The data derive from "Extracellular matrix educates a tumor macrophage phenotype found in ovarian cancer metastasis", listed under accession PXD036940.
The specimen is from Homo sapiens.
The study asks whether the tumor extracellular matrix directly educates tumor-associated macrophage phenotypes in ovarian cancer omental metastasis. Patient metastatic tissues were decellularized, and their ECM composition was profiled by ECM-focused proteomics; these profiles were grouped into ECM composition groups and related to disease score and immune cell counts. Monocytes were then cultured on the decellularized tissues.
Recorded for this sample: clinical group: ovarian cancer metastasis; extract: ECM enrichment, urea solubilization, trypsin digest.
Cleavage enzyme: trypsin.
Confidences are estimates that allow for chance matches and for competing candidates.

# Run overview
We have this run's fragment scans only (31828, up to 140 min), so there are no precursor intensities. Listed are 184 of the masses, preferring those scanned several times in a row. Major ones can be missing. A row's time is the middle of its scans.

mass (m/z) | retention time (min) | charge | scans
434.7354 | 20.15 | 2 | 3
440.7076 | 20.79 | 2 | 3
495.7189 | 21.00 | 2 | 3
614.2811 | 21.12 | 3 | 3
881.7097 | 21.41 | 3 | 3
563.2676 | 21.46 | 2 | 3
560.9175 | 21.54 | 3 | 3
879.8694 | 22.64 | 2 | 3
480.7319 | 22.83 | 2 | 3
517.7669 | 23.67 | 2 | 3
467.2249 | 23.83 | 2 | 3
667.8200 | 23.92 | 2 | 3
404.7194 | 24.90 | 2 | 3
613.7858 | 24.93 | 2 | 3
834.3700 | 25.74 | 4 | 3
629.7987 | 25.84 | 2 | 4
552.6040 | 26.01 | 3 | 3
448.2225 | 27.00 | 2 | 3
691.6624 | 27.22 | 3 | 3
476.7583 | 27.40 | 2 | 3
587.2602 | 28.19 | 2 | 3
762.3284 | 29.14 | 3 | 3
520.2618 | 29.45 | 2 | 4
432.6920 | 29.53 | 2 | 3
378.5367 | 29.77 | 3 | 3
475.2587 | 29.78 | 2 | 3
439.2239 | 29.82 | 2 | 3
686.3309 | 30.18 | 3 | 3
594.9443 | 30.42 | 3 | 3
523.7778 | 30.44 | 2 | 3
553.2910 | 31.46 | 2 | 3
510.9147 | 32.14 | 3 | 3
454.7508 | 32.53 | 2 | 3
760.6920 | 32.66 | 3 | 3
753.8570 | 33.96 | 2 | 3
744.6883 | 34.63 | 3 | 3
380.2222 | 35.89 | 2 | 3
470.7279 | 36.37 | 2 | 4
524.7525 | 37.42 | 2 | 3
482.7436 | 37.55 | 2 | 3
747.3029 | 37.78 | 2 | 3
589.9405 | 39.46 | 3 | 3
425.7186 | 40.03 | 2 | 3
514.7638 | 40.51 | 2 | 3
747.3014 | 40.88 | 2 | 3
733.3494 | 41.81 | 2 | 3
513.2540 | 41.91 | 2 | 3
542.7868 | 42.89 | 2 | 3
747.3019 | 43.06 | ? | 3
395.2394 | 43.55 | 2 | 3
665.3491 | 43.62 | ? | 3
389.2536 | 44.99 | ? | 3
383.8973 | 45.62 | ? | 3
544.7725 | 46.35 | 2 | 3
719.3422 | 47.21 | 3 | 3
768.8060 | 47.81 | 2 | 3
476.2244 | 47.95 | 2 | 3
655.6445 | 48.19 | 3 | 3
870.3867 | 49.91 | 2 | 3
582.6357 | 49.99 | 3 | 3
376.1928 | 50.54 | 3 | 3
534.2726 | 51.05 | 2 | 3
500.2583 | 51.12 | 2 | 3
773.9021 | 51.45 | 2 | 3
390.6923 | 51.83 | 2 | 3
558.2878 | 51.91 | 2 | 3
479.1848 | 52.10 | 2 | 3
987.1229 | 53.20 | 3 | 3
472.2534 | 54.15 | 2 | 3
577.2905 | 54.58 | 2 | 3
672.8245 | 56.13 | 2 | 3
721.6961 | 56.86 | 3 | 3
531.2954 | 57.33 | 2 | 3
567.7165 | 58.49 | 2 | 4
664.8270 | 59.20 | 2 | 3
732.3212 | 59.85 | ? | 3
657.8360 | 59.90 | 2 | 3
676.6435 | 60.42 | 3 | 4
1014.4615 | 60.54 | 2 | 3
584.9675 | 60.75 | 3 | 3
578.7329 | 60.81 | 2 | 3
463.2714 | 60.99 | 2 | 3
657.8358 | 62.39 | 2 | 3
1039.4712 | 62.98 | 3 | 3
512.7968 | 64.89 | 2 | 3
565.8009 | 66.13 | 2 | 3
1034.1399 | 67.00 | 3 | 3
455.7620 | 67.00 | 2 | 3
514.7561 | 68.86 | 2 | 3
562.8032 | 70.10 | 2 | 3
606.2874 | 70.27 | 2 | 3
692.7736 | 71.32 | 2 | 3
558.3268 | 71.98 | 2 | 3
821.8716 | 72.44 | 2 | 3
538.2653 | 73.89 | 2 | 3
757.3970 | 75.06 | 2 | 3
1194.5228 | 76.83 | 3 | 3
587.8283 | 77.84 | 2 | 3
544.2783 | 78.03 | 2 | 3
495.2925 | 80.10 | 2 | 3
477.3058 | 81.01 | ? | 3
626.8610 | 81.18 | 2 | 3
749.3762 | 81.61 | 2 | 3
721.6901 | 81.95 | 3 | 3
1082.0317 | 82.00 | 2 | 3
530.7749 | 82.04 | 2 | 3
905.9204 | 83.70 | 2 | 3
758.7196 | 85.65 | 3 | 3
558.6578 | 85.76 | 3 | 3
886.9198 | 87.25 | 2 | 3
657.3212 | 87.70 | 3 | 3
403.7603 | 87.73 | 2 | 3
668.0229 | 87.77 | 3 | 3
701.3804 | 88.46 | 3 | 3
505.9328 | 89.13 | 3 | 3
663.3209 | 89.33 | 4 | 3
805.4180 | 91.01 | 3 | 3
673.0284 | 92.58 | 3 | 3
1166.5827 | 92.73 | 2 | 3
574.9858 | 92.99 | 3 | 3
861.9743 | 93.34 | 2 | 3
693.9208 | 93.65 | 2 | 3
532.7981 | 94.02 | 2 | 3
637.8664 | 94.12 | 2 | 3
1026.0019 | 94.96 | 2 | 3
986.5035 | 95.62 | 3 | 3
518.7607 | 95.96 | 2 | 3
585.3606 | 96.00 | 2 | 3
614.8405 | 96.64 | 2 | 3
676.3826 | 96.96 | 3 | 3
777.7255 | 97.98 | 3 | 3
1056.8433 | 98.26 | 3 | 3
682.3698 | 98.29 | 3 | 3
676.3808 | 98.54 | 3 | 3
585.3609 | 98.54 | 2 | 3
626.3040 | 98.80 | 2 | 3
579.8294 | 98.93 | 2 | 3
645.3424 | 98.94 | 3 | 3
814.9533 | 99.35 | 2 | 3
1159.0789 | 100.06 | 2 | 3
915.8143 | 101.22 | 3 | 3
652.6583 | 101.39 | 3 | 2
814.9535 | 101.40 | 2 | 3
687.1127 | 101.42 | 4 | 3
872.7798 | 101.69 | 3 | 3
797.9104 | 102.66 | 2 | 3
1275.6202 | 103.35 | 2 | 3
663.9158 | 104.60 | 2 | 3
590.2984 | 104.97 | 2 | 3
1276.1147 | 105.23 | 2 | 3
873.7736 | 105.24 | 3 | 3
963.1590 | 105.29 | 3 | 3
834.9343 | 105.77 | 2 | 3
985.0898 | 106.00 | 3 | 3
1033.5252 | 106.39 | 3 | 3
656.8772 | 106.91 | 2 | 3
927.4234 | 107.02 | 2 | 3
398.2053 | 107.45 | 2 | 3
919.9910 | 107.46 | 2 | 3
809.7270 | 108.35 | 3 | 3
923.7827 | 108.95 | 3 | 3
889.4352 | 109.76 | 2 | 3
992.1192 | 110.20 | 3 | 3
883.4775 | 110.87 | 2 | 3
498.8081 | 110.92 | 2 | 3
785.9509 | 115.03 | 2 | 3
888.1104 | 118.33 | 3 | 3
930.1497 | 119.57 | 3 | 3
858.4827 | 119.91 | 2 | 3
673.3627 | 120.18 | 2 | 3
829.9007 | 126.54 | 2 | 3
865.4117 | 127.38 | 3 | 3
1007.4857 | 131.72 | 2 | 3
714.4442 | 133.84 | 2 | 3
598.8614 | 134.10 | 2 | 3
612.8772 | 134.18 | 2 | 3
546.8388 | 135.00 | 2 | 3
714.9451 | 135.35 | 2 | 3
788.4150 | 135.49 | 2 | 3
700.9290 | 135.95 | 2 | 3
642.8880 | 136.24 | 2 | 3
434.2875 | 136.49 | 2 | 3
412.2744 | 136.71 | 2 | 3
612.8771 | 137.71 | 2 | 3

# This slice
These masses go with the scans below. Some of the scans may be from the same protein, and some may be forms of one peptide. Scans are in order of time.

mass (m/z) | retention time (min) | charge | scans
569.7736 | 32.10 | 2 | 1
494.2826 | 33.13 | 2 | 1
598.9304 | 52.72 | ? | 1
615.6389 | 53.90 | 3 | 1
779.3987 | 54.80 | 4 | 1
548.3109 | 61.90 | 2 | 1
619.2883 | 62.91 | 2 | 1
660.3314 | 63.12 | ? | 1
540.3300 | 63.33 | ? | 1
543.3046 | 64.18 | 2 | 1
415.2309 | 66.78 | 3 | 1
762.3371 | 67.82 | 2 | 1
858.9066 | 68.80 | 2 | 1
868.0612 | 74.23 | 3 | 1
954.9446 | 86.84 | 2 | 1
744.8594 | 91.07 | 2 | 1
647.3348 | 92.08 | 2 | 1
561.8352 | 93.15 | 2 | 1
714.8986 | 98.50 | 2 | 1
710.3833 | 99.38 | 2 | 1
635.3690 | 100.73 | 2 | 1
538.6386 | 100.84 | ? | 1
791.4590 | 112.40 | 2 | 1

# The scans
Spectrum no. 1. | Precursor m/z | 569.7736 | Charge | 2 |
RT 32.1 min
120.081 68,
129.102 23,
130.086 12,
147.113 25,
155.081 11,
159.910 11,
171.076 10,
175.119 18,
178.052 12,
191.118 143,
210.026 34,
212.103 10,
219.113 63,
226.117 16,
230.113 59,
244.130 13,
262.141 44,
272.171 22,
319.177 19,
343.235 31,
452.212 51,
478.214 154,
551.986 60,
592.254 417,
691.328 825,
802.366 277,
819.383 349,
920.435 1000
Putative IDs:
1. AFTQVNSEDK, probability 99%
Annotation:
120.081 68 (Imm-F),
129.102 23 (y1-H2O),
130.086 12 (y1-NH3),
147.113 25 (y1),
155.081 11 (?),
159.910 11 (?),
171.076 10 (?),
175.119 18 (?),
178.052 12 (?),
191.118 143 (a2),
210.026 34 (?),
212.103 10 (TQ-H2O internal),
219.113 63 (b2),
226.117 16 (?),
230.113 59 (TQ internal),
244.130 13 (y2-H2O),
262.141 44 (y2),
272.171 22 (?),
319.177 19 (?),
343.235 31 (?),
452.212 51 (y8-NH3^2),
478.214 154 (y4),
551.986 60 (?),
592.254 417 (y5),
691.328 825 (y6),
802.366 277 (y7-NH3),
819.383 349 (y7),
920.435 1000 (y8)

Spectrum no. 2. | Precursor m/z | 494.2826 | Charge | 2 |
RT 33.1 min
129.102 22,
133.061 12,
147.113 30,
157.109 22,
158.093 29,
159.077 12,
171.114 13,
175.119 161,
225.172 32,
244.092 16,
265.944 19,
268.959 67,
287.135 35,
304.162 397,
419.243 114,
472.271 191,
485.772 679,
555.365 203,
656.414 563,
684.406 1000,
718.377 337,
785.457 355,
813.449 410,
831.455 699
Putative IDs:
1. RLTIAEER, probability 99%
Annotation:
129.102 22 (?),
133.061 12 (?),
147.113 30 (?),
157.109 22 (y1-H2O),
158.093 29 (y1-NH3),
159.077 12 (?),
171.114 13 (?),
175.119 161 (y1),
225.172 32 (?),
244.092 16 (?),
265.944 19 (?),
268.959 67 (?),
287.135 35 (y2-NH3),
304.162 397 (y2),
419.243 114 (?),
472.271 191 (?),
485.772 679 (precursor-NH3^2),
555.365 203 (b5),
656.414 563 (a6),
684.406 1000 (b6),
718.377 337 (y6),
785.457 355 (a7),
813.449 410 (b7),
831.455 699 (y7)

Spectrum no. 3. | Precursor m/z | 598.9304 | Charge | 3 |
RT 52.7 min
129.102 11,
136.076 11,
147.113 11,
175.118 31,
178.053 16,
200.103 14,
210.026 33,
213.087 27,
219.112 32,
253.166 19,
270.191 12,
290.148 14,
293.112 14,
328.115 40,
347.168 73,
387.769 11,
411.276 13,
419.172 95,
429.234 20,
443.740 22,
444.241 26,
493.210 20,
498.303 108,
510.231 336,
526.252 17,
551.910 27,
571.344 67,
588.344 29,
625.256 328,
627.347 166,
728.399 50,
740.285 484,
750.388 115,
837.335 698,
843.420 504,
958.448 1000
Putative IDs:
1. IRLDETDDPDDYGDR, probability 99%
Annotation:
129.102 11 (?),
136.076 11 (Imm-Y),
147.113 11 (?),
175.118 31 (y1),
178.053 16 (?),
200.103 14 (?),
210.026 33 (?),
213.087 27 (DP internal),
219.112 32 (?),
253.166 19 (b2-NH3),
270.191 12 (b2),
290.148 14 (y2),
293.112 14 (?),
328.115 40 (DDP internal),
347.168 73 (y3),
387.769 11 (?),
411.276 13 (?),
419.172 95 (y7^2),
429.234 20 (?),
443.740 22 (?),
444.241 26 (?),
493.210 20 (y4-NH3),
498.303 108 (b4),
510.231 336 (y4),
526.252 17 (?),
551.910 27 (?),
571.344 67 (?),
588.344 29 (?),
625.256 328 (y5),
627.347 166 (b5),
728.399 50 (b6),
740.285 484 (y6),
750.388 115 (?),
837.335 698 (y7),
843.420 504 (b7),
958.448 1000 (b8)

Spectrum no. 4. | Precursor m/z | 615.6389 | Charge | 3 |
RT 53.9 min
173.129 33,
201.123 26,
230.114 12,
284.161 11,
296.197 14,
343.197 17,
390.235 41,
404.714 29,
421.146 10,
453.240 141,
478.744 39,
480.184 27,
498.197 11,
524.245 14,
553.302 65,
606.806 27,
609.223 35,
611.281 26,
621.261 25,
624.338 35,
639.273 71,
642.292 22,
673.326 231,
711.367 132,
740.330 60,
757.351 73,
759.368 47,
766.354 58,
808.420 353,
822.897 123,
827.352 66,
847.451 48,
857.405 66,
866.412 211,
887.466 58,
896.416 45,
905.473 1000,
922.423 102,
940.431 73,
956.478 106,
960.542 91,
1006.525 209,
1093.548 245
Putative IDs:
1. LSLEGDHSTPPSAYGSVK, probability 99%
Annotation:
173.129 33 (a2),
201.123 26 (b2),
230.114 12 (?),
284.161 11 (?),
296.197 14 (b3-H2O),
343.197 17 (?),
390.235 41 (y4),
404.714 29 (y8^2),
421.146 10 (?),
453.240 141 (y9^2),
478.744 39 (?),
480.184 27 (?),
498.197 11 (?),
524.245 14 (?),
553.302 65 (y5),
606.806 27 (y12-H2O^2),
609.223 35 (?),
611.281 26 (?),
621.261 25 (?),
624.338 35 (y6),
639.273 71 (?),
642.292 22 (?),
673.326 231 (y13^2),
711.367 132 (y7),
740.330 60 (?),
757.351 73 (y15-H2O^2),
759.368 47 (?),
766.354 58 (y15^2),
808.420 353 (y8),
822.897 123 (y16^2),
827.352 66 (?),
847.451 48 (?),
857.405 66 (y17-H2O^2),
866.412 211 (y17^2),
887.466 58 (y9-H2O),
896.416 45 (?),
905.473 1000 (y9),
922.423 102 (b9-H2O),
940.431 73 (b9),
956.478 106 (?),
960.542 91 (?),
1006.525 209 (y10),
1093.548 245 (y11)

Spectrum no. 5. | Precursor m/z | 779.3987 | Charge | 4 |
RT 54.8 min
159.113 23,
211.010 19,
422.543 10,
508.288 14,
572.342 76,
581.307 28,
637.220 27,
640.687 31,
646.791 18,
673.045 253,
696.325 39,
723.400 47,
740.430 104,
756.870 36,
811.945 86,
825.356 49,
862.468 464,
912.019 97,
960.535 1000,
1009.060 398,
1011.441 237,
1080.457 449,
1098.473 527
Putative IDs:
1. SVSAVHDEGESPPVTAQETTRPVPAPTNLK, probability 90%
Annotation:
159.113 23 (a2),
211.010 19 (?),
422.543 10 (?),
508.288 14 (?),
572.342 76 (y5),
581.307 28 (b6),
637.220 27 (?),
640.687 31 (y18^3),
646.791 18 (b13^2),
673.045 253 (y19^3),
696.325 39 (b7),
723.400 47 (y7-NH3),
740.430 104 (y7),
756.870 36 (?),
811.945 86 (y15^2),
825.356 49 (?),
862.468 464 (y16^2),
912.019 97 (y17^2),
960.535 1000 (y18^2),
1009.060 398 (y19^2),
1011.441 237 (b10),
1080.457 449 (b11-H2O),
1098.473 527 (b11)

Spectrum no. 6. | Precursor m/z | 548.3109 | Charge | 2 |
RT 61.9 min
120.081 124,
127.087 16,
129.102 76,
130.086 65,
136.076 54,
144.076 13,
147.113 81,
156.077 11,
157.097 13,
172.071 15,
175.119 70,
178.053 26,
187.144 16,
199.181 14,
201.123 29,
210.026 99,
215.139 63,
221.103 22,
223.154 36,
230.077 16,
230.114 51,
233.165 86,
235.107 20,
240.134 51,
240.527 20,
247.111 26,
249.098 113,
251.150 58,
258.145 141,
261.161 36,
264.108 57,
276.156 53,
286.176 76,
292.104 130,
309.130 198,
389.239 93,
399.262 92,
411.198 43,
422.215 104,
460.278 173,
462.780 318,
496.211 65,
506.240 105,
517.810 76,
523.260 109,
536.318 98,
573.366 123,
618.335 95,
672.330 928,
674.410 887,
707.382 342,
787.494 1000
Putative IDs:
1. [Carbamyl]-QHITLALEK, probability 90%
Annotation:
120.081 124 (?),
127.087 16 (?),
129.102 76 (y1-H2O),
130.086 65 (y1-NH3),
136.076 54 (?),
144.076 13 (a1),
147.113 81 (y1),
156.077 11 (?),
157.097 13 (?),
172.071 15 (b1),
175.119 70 (?),
178.053 26 (?),
187.144 16 (IT-CO internal),
199.181 14 (?),
201.123 29 (?),
210.026 99 (?),
215.139 63 (IT internal),
221.103 22 (?),
223.154 36 (HI-CO internal),
230.077 16 (?),
230.114 51 (?),
233.165 86 (?),
235.107 20 (?),
240.134 51 (?),
240.527 20 (?),
247.111 26 (?),
249.098 113 (?),
251.150 58 (HI internal),
258.145 141 (y2-H2O),
261.161 36 (?),
264.108 57 (?),
276.156 53 (y2),
286.176 76 (TLA internal),
292.104 130 (b2-NH3),
309.130 198 (b2),
389.239 93 (y3),
399.262 92 (ITLA internal),
411.198 43 (?),
422.215 104 (b3),
460.278 173 (y4),
462.780 318 (y8^2),
496.211 65 (?),
506.240 105 (b4-NH3),
517.810 76 (?),
523.260 109 (b4),
536.318 98 (?),
573.366 123 (y5),
618.335 95 (b5-H2O),
672.330 928 (?),
674.410 887 (y6),
707.382 342 (b6),
787.494 1000 (y7)

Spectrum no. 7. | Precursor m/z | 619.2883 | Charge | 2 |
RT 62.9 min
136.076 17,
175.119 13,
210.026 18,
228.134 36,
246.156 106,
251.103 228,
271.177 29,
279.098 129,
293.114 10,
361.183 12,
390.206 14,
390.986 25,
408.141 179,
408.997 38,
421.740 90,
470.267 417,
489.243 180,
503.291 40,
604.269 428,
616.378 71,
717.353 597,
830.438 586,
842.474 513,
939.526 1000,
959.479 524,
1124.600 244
Putative IDs:
1. DYELIDQDAR, probability 99%
Annotation:
136.076 17 (Imm-Y),
175.119 13 (y1),
210.026 18 (?),
228.134 36 (?),
246.156 106 (y2),
251.103 228 (a2),
271.177 29 (?),
279.098 129 (b2),
293.114 10 (YE internal),
361.183 12 (y3),
390.206 14 (?),
390.986 25 (?),
408.141 179 (b3),
408.997 38 (?),
421.740 90 (?),
470.267 417 (?),
489.243 180 (y4),
503.291 40 (?),
604.269 428 (y5),
616.378 71 (?),
717.353 597 (y6),
830.438 586 (y7),
842.474 513 (?),
939.526 1000 (?),
959.479 524 (y8),
1124.600 244 (?)

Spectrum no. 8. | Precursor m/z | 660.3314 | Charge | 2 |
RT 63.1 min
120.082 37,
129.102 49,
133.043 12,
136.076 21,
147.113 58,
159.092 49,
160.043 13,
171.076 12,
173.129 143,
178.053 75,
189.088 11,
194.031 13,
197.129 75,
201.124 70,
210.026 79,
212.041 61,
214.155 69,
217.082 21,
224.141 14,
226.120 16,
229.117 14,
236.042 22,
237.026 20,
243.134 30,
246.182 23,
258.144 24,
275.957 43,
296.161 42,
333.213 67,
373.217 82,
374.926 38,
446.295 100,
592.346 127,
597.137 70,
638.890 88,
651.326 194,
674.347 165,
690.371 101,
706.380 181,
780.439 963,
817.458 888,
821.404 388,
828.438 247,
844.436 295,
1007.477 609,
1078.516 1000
Putative IDs:
1. QLAGEDMEISVK, probability 95%
Annotation:
120.082 37 (?),
129.102 49 (y1-H2O),
133.043 12 (?),
136.076 21 (?),
147.113 58 (y1),
159.092 49 (?),
160.043 13 (?),
171.076 12 (?),
173.129 143 (IS-CO internal),
178.053 75 (?),
189.088 11 (?),
194.031 13 (?),
197.129 75 (?),
201.124 70 (IS internal),
210.026 79 (?),
212.041 61 (?),
214.155 69 (a2),
217.082 21 (?),
224.141 14 (b2-H2O),
226.120 16 (?),
229.117 14 (?),
236.042 22 (?),
237.026 20 (?),
243.134 30 (EI internal),
246.182 23 (y2),
258.144 24 (?),
275.957 43 (?),
296.161 42 (b3-NH3),
333.213 67 (y3),
373.217 82 (?),
374.926 38 (?),
446.295 100 (y4),
592.346 127 (?),
597.137 70 (?),
638.890 88 (?),
651.326 194 (precursor-H2O^2),
674.347 165 (?),
690.371 101 (?),
706.380 181 (y6),
780.439 963 (?),
817.458 888 (?),
821.404 388 (y7),
828.438 247 (?),
844.436 295 (?),
1007.477 609 (y9),
1078.516 1000 (y10)

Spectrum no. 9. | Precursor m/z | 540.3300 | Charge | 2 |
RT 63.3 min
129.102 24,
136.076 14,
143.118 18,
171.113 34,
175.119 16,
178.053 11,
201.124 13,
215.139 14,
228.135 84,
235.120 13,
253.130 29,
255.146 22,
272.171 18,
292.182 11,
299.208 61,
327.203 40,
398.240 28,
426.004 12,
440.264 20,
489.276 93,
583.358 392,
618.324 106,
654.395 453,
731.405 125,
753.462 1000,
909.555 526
Putative IDs:
1. VAGVVAPTLPR, probability 99%
Annotation:
129.102 24 (?),
136.076 14 (?),
143.118 18 (a2),
171.113 34 (b2),
175.119 16 (y1),
178.053 11 (?),
201.124 13 (?),
215.139 14 (TL internal),
228.135 84 (b3),
235.120 13 (?),
253.130 29 (?),
255.146 22 (y2-NH3),
272.171 18 (y2),
292.182 11 (y5^2),
299.208 61 (a4),
327.203 40 (b4),
398.240 28 (?),
426.004 12 (?),
440.264 20 (?),
489.276 93 (?),
583.358 392 (y5),
618.324 106 (?),
654.395 453 (y6),
731.405 125 (?),
753.462 1000 (y7),
909.555 526 (y9)

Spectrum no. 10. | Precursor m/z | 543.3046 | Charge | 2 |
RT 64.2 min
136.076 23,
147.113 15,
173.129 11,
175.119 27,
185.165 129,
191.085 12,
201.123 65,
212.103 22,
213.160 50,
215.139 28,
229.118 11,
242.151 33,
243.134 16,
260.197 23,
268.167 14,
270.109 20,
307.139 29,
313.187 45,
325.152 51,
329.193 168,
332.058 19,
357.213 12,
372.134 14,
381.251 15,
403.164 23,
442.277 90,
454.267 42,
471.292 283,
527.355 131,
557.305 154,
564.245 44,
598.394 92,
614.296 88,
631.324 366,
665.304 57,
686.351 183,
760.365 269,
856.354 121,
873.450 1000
Putative IDs:
1. LVLEC[Carbamidomethyl]PNLK, probability 99%
Annotation:
136.076 23 (?),
147.113 15 (y1),
173.129 11 (?),
175.119 27 (?),
185.165 129 (a2),
191.085 12 (?),
201.123 65 (?),
212.103 22 (PN internal),
213.160 50 (b2),
215.139 28 (LE-CO internal),
229.118 11 (?),
242.151 33 (?),
243.134 16 (LE internal),
260.197 23 (y2),
268.167 14 (?),
270.109 20 (?),
307.139 29 (?),
313.187 45 (?),
325.152 51 (?),
329.193 168 (?),
332.058 19 (?),
357.213 12 (y3-NH3),
372.134 14 (C[Carbamidomethyl]PN internal),
381.251 15 (?),
403.164 23 (LEC[Carbamidomethyl] internal),
442.277 90 (?),
454.267 42 (y4-NH3),
471.292 283 (y4),
527.355 131 (?),
557.305 154 (?),
564.245 44 (?),
598.394 92 (?),
614.296 88 (y5-NH3),
631.324 366 (y5),
665.304 57 (?),
686.351 183 (?),
760.365 269 (y6),
856.354 121 (?),
873.450 1000 (y7)

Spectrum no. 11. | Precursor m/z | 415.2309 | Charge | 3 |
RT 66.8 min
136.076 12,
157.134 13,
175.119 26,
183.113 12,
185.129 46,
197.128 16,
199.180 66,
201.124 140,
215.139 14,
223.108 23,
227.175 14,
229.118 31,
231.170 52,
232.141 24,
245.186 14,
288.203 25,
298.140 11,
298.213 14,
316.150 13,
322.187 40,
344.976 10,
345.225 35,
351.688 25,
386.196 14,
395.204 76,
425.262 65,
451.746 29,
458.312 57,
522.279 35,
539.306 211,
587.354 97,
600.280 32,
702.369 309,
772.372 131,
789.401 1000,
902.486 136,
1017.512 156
Putative IDs:
1. LLDLSYNHLR, probability 99%
Annotation:
136.076 12 (Imm-Y),
157.134 13 (?),
175.119 26 (y1),
183.113 12 (LS-H2O internal),
185.129 46 (?),
197.128 16 (?),
199.180 66 (a2),
201.124 140 (LS internal),
215.139 14 (?),
223.108 23 (?),
227.175 14 (b2),
229.118 31 (LD internal),
231.170 52 (?),
232.141 24 (?),
245.186 14 (?),
288.203 25 (y2),
298.140 11 (DLS-H2O internal),
298.213 14 (?),
316.150 13 (DLS internal),
322.187 40 (?),
344.976 10 (?),
345.225 35 (?),
351.688 25 (y5^2),
386.196 14 (y6-H2O^2),
395.204 76 (y6^2),
425.262 65 (y3),
451.746 29 (y7^2),
458.312 57 (?),
522.279 35 (y4-NH3),
539.306 211 (y4),
587.354 97 (?),
600.280 32 (?),
702.369 309 (y5),
772.372 131 (y6-NH3),
789.401 1000 (y6),
902.486 136 (y7),
1017.512 156 (y8)

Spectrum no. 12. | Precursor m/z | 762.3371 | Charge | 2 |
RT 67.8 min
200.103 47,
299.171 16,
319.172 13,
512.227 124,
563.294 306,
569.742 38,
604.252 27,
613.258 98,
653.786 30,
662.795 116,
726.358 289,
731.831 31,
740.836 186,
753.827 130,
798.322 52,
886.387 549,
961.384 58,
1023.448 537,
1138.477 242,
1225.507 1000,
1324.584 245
Putative IDs:
1. [Carbamyl]-GVVSDHC[Carbamidomethyl]YPFSGR, probability 80%
2. another sequence or form, probability 20%
Annotation:
200.103 47 (b2),
299.171 16 (b3),
319.172 13 (y3),
512.227 124 (y8^2),
563.294 306 (y5),
569.742 38 (y9^2),
604.252 27 (y10-H2O^2),
613.258 98 (y10^2),
653.786 30 (y11-H2O^2),
662.795 116 (y11^2),
726.358 289 (y6),
731.831 31 (?),
740.836 186 (?),
753.827 130 (precursor-NH3^2),
798.322 52 (b7),
886.387 549 (y7),
961.384 58 (b8),
1023.448 537 (y8),
1138.477 242 (y9),
1225.507 1000 (y10),
1324.584 245 (y11)

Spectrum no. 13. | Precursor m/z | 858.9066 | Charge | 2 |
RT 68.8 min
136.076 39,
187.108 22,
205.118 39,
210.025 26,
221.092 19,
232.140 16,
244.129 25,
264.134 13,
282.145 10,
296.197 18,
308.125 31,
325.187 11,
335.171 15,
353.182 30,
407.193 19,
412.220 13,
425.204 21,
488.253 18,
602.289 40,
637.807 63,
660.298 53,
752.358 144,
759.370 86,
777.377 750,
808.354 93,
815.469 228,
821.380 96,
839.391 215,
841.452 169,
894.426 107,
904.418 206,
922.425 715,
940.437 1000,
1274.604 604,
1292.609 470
Relative to scan 4, this peptide measures about 128.10 Da lighter. Shared peaks include scan 4's b9. Moved by the same mass: that scan's y5 to 425.204 (y4 here), y9 to 777.377 (y8 here).
Putative IDs:
1. LSLEGDHSTPPSAYGSV, probability 90%
Annotation:
136.076 39 (Imm-Y),
187.108 22 (y2-H2O),
205.118 39 (y2),
210.025 26 (?),
221.092 19 (YG internal),
232.140 16 (?),
244.129 25 (y3-H2O),
264.134 13 (PPS-H2O internal),
282.145 10 (PPS internal),
296.197 18 (b3-H2O),
308.125 31 (YGS internal),
325.187 11 (?),
335.171 15 (?),
353.182 30 (PPSA internal),
407.193 19 (y4-H2O),
412.220 13 (?),
425.204 21 (y4),
488.253 18 (?),
602.289 40 (b12-H2O^2),
637.807 63 (b13-H2O^2),
660.298 53 (?),
752.358 144 (b7),
759.370 86 (y8-H2O),
777.377 750 (y8),
808.354 93 (?),
815.469 228 (?),
821.380 96 (b8-H2O),
839.391 215 (b8),
841.452 169 (?),
894.426 107 (?),
904.418 206 (?),
922.425 715 (b9-H2O),
940.437 1000 (b9),
1274.604 604 (b13-H2O),
1292.609 470 (b13)

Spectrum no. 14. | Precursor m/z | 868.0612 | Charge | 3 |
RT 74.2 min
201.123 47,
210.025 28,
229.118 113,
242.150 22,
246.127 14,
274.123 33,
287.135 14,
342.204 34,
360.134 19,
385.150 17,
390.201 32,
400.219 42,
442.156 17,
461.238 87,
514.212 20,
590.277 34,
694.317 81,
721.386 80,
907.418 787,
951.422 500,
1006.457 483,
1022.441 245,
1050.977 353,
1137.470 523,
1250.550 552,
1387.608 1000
Putative IDs:
1. VELC[Carbamidomethyl]AQGSADLAHLDDGPYEAGGEK, probability 99%
Annotation:
201.123 47 (a2),
210.025 28 (?),
229.118 113 (b2),
242.150 22 (?),
246.127 14 (LC[Carbamidomethyl]-CO internal),
274.123 33 (LC[Carbamidomethyl] internal),
287.135 14 (y6-NH3^2),
342.204 34 (b3),
360.134 19 (C[Carbamidomethyl]AQ internal),
385.150 17 (?),
390.201 32 (y4),
400.219 42 (?),
442.156 17 (?),
461.238 87 (y5),
514.212 20 (?),
590.277 34 (y6),
694.317 81 (y13^2),
721.386 80 (?),
907.418 787 (y9),
951.422 500 (y19^2),
1006.457 483 (y20-H2O^2),
1022.441 245 (y10),
1050.977 353 (y21^2),
1137.470 523 (y11),
1250.550 552 (y12),
1387.608 1000 (y13)

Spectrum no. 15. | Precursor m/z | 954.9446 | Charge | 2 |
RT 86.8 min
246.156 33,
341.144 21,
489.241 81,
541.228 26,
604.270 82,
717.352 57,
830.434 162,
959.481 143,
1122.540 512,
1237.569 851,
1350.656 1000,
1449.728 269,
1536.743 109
Against scan 7, this peptide measures about 671.31 Da heavier. The peaks in common include scan 7's y2, y4, y5, y6, y7 and y8.
Putative IDs:
1. AEDGSVIDYELIDQDAR, probability 99%
Annotation:
246.156 33 (y2),
341.144 21 (?),
489.241 81 (y4),
541.228 26 (b6-H2O),
604.270 82 (y5),
717.352 57 (y6),
830.434 162 (y7),
959.481 143 (y8),
1122.540 512 (y9),
1237.569 851 (y10),
1350.656 1000 (y11),
1449.728 269 (y12),
1536.743 109 (y13)

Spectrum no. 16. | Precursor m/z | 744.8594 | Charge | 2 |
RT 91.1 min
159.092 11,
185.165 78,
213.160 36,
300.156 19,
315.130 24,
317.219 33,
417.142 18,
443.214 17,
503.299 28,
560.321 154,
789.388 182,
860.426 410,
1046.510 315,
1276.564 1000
Putative IDs:
1. IVDDWANDGWGLK, probability 99%
Annotation:
159.092 11 (Imm-W),
185.165 78 (a2),
213.160 36 (b2),
300.156 19 (?),
315.130 24 (?),
317.219 33 (y3),
417.142 18 (DDW internal),
443.214 17 (b4),
503.299 28 (y4),
560.321 154 (y5),
789.388 182 (y7),
860.426 410 (y8),
1046.510 315 (y9),
1276.564 1000 (y11)

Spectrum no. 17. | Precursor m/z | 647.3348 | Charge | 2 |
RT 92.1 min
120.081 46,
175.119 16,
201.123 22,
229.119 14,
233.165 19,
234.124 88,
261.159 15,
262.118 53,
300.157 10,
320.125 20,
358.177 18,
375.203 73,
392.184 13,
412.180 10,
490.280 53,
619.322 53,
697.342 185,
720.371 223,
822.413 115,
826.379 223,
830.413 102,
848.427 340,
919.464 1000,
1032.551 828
Putative IDs:
1. NFLAQTEALMR, probability 99%
Annotation:
120.081 46 (Imm-F),
175.119 16 (y1),
201.123 22 (?),
229.119 14 (?),
233.165 19 (FL-CO internal),
234.124 88 (a2),
261.159 15 (FL internal),
262.118 53 (b2),
300.157 10 (?),
320.125 20 (?),
358.177 18 (b3-NH3),
375.203 73 (b3),
392.184 13 (?),
412.180 10 (?),
490.280 53 (y4),
619.322 53 (y5),
697.342 185 (?),
720.371 223 (y6),
822.413 115 (?),
826.379 223 (?),
830.413 102 (y7-H2O),
848.427 340 (y7),
919.464 1000 (y8),
1032.551 828 (y9)

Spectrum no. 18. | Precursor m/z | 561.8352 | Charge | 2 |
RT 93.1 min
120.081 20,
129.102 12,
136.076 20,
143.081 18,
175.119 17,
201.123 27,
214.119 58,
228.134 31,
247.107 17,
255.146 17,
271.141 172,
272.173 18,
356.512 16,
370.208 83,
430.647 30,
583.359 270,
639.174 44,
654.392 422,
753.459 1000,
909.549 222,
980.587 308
Compared with scan 9, the neutral mass is about 43.01 Da heavier. The peaks in common include scan 9's y1, y2, y5, y6, y7 and y9. Shifted by that mass: scan 9's b2 to 214.119, b3 to 271.141, b4 to 370.208.
Putative IDs:
1. [Carbamyl]-VAGVVAPTLPR, probability 85%
2. another sequence or form, probability 15%
Annotation:
120.081 20 (?),
129.102 12 (?),
136.076 20 (?),
143.081 18 (b1),
175.119 17 (y1),
201.123 27 (?),
214.119 58 (b2),
228.134 31 (AGV internal),
247.107 17 (?),
255.146 17 (y2-NH3),
271.141 172 (b3),
272.173 18 (y2),
356.512 16 (?),
370.208 83 (b4),
430.647 30 (?),
583.359 270 (y5),
639.174 44 (?),
654.392 422 (y6),
753.459 1000 (y7),
909.549 222 (y9),
980.587 308 (y10)

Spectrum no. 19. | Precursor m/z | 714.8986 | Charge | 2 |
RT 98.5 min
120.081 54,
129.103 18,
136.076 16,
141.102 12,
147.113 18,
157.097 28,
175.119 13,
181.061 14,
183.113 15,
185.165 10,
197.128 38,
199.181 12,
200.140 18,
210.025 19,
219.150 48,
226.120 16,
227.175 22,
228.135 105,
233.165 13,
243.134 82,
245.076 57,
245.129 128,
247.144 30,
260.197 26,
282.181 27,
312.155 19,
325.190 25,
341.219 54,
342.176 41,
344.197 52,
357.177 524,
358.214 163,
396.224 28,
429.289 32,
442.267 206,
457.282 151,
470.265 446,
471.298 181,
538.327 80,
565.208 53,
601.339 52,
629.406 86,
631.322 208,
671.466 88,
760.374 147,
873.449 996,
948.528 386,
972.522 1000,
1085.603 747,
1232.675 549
Relative to scan 10, this peptide measures about 343.19 Da heavier. Shared peaks include scan 10's y1, y2, y4, y5, y6 and y7.
Putative IDs:
1. VPFLVLEC[Carbamidomethyl]PNLK, probability 99%
Annotation:
120.081 54 (Imm-F),
129.103 18 (y1-H2O),
136.076 16 (?),
141.102 12 (?),
147.113 18 (y1),
157.097 28 (?),
175.119 13 (?),
181.061 14 (?),
183.113 15 (?),
185.165 10 (?),
197.128 38 (b2),
199.181 12 (?),
200.140 18 (NL-CO internal),
210.025 19 (?),
219.150 48 (?),
226.120 16 (?),
227.175 22 (?),
228.135 105 (NL internal),
233.165 13 (?),
243.134 82 (LE internal),
245.076 57 (?),
245.129 128 (PF internal),
247.144 30 (?),
260.197 26 (y2),
282.181 27 (?),
312.155 19 (?),
325.190 25 (PNL internal),
341.219 54 (?),
342.176 41 (?),
344.197 52 (b3),
357.177 524 (?),
358.214 163 (PFL internal),
396.224 28 (?),
429.289 32 (a4),
442.267 206 (?),
457.282 151 (b4),
470.265 446 (?),
471.298 181 (y4),
538.327 80 (?),
565.208 53 (?),
601.339 52 (?),
629.406 86 (?),
631.322 208 (y5),
671.466 88 (?),
760.374 147 (y6),
873.449 996 (y7),
948.528 386 (?),
972.522 1000 (y8),
1085.603 747 (y9),
1232.675 549 (y10)

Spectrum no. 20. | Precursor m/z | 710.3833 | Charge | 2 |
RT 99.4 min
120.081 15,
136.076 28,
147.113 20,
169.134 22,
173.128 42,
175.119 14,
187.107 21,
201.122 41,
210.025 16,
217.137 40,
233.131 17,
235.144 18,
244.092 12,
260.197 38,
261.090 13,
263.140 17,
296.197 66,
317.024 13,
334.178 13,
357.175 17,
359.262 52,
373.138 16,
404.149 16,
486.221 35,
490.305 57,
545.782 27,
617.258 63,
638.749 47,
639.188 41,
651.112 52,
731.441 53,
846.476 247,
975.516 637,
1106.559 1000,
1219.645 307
Putative IDs:
1. ISLMEDQLMVLK, probability 99%
Annotation:
120.081 15 (?),
136.076 28 (?),
147.113 20 (y1),
169.134 22 (?),
173.128 42 (a2),
175.119 14 (?),
187.107 21 (?),
201.122 41 (b2),
210.025 16 (?),
217.137 40 (?),
233.131 17 (?),
235.144 18 (?),
244.092 12 (DQ internal),
260.197 38 (y2),
261.090 13 (ME internal),
263.140 17 (?),
296.197 66 (b3-H2O),
317.024 13 (?),
334.178 13 (?),
357.175 17 (DQL internal),
359.262 52 (y3),
373.138 16 (?),
404.149 16 (?),
486.221 35 (EDQL internal),
490.305 57 (y4),
545.782 27 (?),
617.258 63 (?),
638.749 47 (?),
639.188 41 (?),
651.112 52 (?),
731.441 53 (y6),
846.476 247 (y7),
975.516 637 (y8),
1106.559 1000 (y9),
1219.645 307 (y10)

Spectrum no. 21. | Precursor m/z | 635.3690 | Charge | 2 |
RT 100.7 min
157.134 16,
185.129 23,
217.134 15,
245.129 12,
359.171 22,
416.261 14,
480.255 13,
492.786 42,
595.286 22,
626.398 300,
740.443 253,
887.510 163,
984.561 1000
Putative IDs:
1. ALTPFNPLAGLR, probability 99%
Annotation:
157.134 16 (a2),
185.129 23 (b2),
217.134 15 (PF-CO internal),
245.129 12 (PF internal),
359.171 22 (PFN internal),
416.261 14 (y4),
480.255 13 (?),
492.786 42 (y9^2),
595.286 22 (?),
626.398 300 (y6),
740.443 253 (y7),
887.510 163 (y8),
984.561 1000 (y9)

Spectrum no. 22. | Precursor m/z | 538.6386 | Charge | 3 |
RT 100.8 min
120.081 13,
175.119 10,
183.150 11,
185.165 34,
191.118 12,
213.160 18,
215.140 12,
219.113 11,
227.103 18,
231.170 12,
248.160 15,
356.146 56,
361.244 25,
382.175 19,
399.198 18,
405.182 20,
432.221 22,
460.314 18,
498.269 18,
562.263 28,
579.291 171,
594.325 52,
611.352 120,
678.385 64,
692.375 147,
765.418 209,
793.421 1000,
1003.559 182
Putative IDs:
1. LVINGNPITIFQER, probability 99%
Annotation:
120.081 13 (Imm-F),
175.119 10 (y1),
183.150 11 (?),
185.165 34 (a2),
191.118 12 (?),
213.160 18 (b2),
215.140 12 (IT internal),
219.113 11 (?),
227.103 18 (?),
231.170 12 (?),
248.160 15 (?),
356.146 56 (?),
361.244 25 (?),
382.175 19 (?),
399.198 18 (INGN internal),
405.182 20 (?),
432.221 22 (y3),
460.314 18 (?),
498.269 18 (?),
562.263 28 (y4-NH3),
579.291 171 (y4),
594.325 52 (b6-NH3),
611.352 120 (b6),
678.385 64 (?),
692.375 147 (y5),
765.418 209 (?),
793.421 1000 (y6),
1003.559 182 (y8)

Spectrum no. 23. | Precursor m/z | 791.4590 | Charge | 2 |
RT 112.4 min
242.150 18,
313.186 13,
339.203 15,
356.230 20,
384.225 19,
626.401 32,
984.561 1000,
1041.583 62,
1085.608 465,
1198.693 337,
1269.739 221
Putative IDs:
1. ALGAALTPFNPLAGLR, probability 90%
Annotation:
242.150 18 (b3),
313.186 13 (b4),
339.203 15 (PLAG internal),
356.230 20 (a5),
384.225 19 (b5),
626.401 32 (y6),
984.561 1000 (y9),
1041.583 62 (?),
1085.608 465 (y10),
1198.693 337 (y11),
1269.739 221 (y12)

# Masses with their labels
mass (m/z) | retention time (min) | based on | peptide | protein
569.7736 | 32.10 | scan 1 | AFTQVNSEDK | RPL7A
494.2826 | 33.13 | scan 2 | RLTIAEER | RPS4X (or a close relative)
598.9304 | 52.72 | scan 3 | IRLDETDDPDDYGDR | CAPN1
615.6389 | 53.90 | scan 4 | LSLEGDHSTPPSAYGSVK | ANXA2 (or a close relative)
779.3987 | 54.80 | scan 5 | SVSAVHDEGESPPVTAQETTRPVPAPTNLK | COL12A1
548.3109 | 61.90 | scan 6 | [Carbamyl]-QHITLALEK | IMMT
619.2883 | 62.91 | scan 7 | DYELIDQDAR | ANXA2
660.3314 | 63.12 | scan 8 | QLAGEDMEISVK | CAPN1
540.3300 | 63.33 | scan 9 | VAGVVAPTLPR | RECQL
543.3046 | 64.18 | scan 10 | LVLEC[Carbamidomethyl]PNLK | OSTC
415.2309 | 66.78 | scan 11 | LLDLSYNHLR | FMOD
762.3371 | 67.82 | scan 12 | [Carbamyl]-GVVSDHC[Carbamidomethyl]YPFSGR (uncertain) | TINAGL1, if the peptide is right
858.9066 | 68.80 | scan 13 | LSLEGDHSTPPSAYGSV | ANXA2 (or a close relative)
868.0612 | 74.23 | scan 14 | VELC[Carbamidomethyl]AQGSADLAHLDDGPYEAGGEK | ITGA7
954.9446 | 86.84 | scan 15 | AEDGSVIDYELIDQDAR | ANXA2
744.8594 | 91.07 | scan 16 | IVDDWANDGWGLK | CANX
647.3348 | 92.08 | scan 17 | NFLAQTEALMR | GPI
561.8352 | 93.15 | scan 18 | [Carbamyl]-VAGVVAPTLPR | RECQL
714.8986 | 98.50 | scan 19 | VPFLVLEC[Carbamidomethyl]PNLK | OSTC
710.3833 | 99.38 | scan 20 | ISLMEDQLMVLK | RECQL
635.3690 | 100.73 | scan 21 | ALTPFNPLAGLR | ABHD5
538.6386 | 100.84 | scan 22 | LVINGNPITIFQER | GAPDH
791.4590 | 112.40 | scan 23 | ALGAALTPFNPLAGLR | ABHD5

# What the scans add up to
- Scans 3 and 8: 2 peptides of Calpain-1 catalytic subunit (CAPN1, P07384). These scans cover residues 399-413 and 553-564 of its 714 residues.
- Scans 4, 7, 13 and 15: 4 peptides of Annexin A2 (ANXA2, P07355). These scans cover residues 11-28 and 180-196 of its 339 residues. 2 of the peptides could also come from a close relative.
- Scans 9, 18 and 20: 2 peptides of ATP-dependent DNA helicase Q1 (RECQL, P46063). These scans cover residues 141-152 and 529-539 of its 649 residues.
- Scans 10 and 19: 2 peptides of Oligosaccharyltransferase complex subunit OSTC (OSTC, Q9NRP0). These scans cover residues 7-18 of its 149 residues.
- Scans 21 and 23: 2 peptides of 1-acylglycerol-3-phosphate O-acyltransferase ABHD5 (ABHD5, Q8WTS1). These scans cover residues 200-215 of its 349 residues.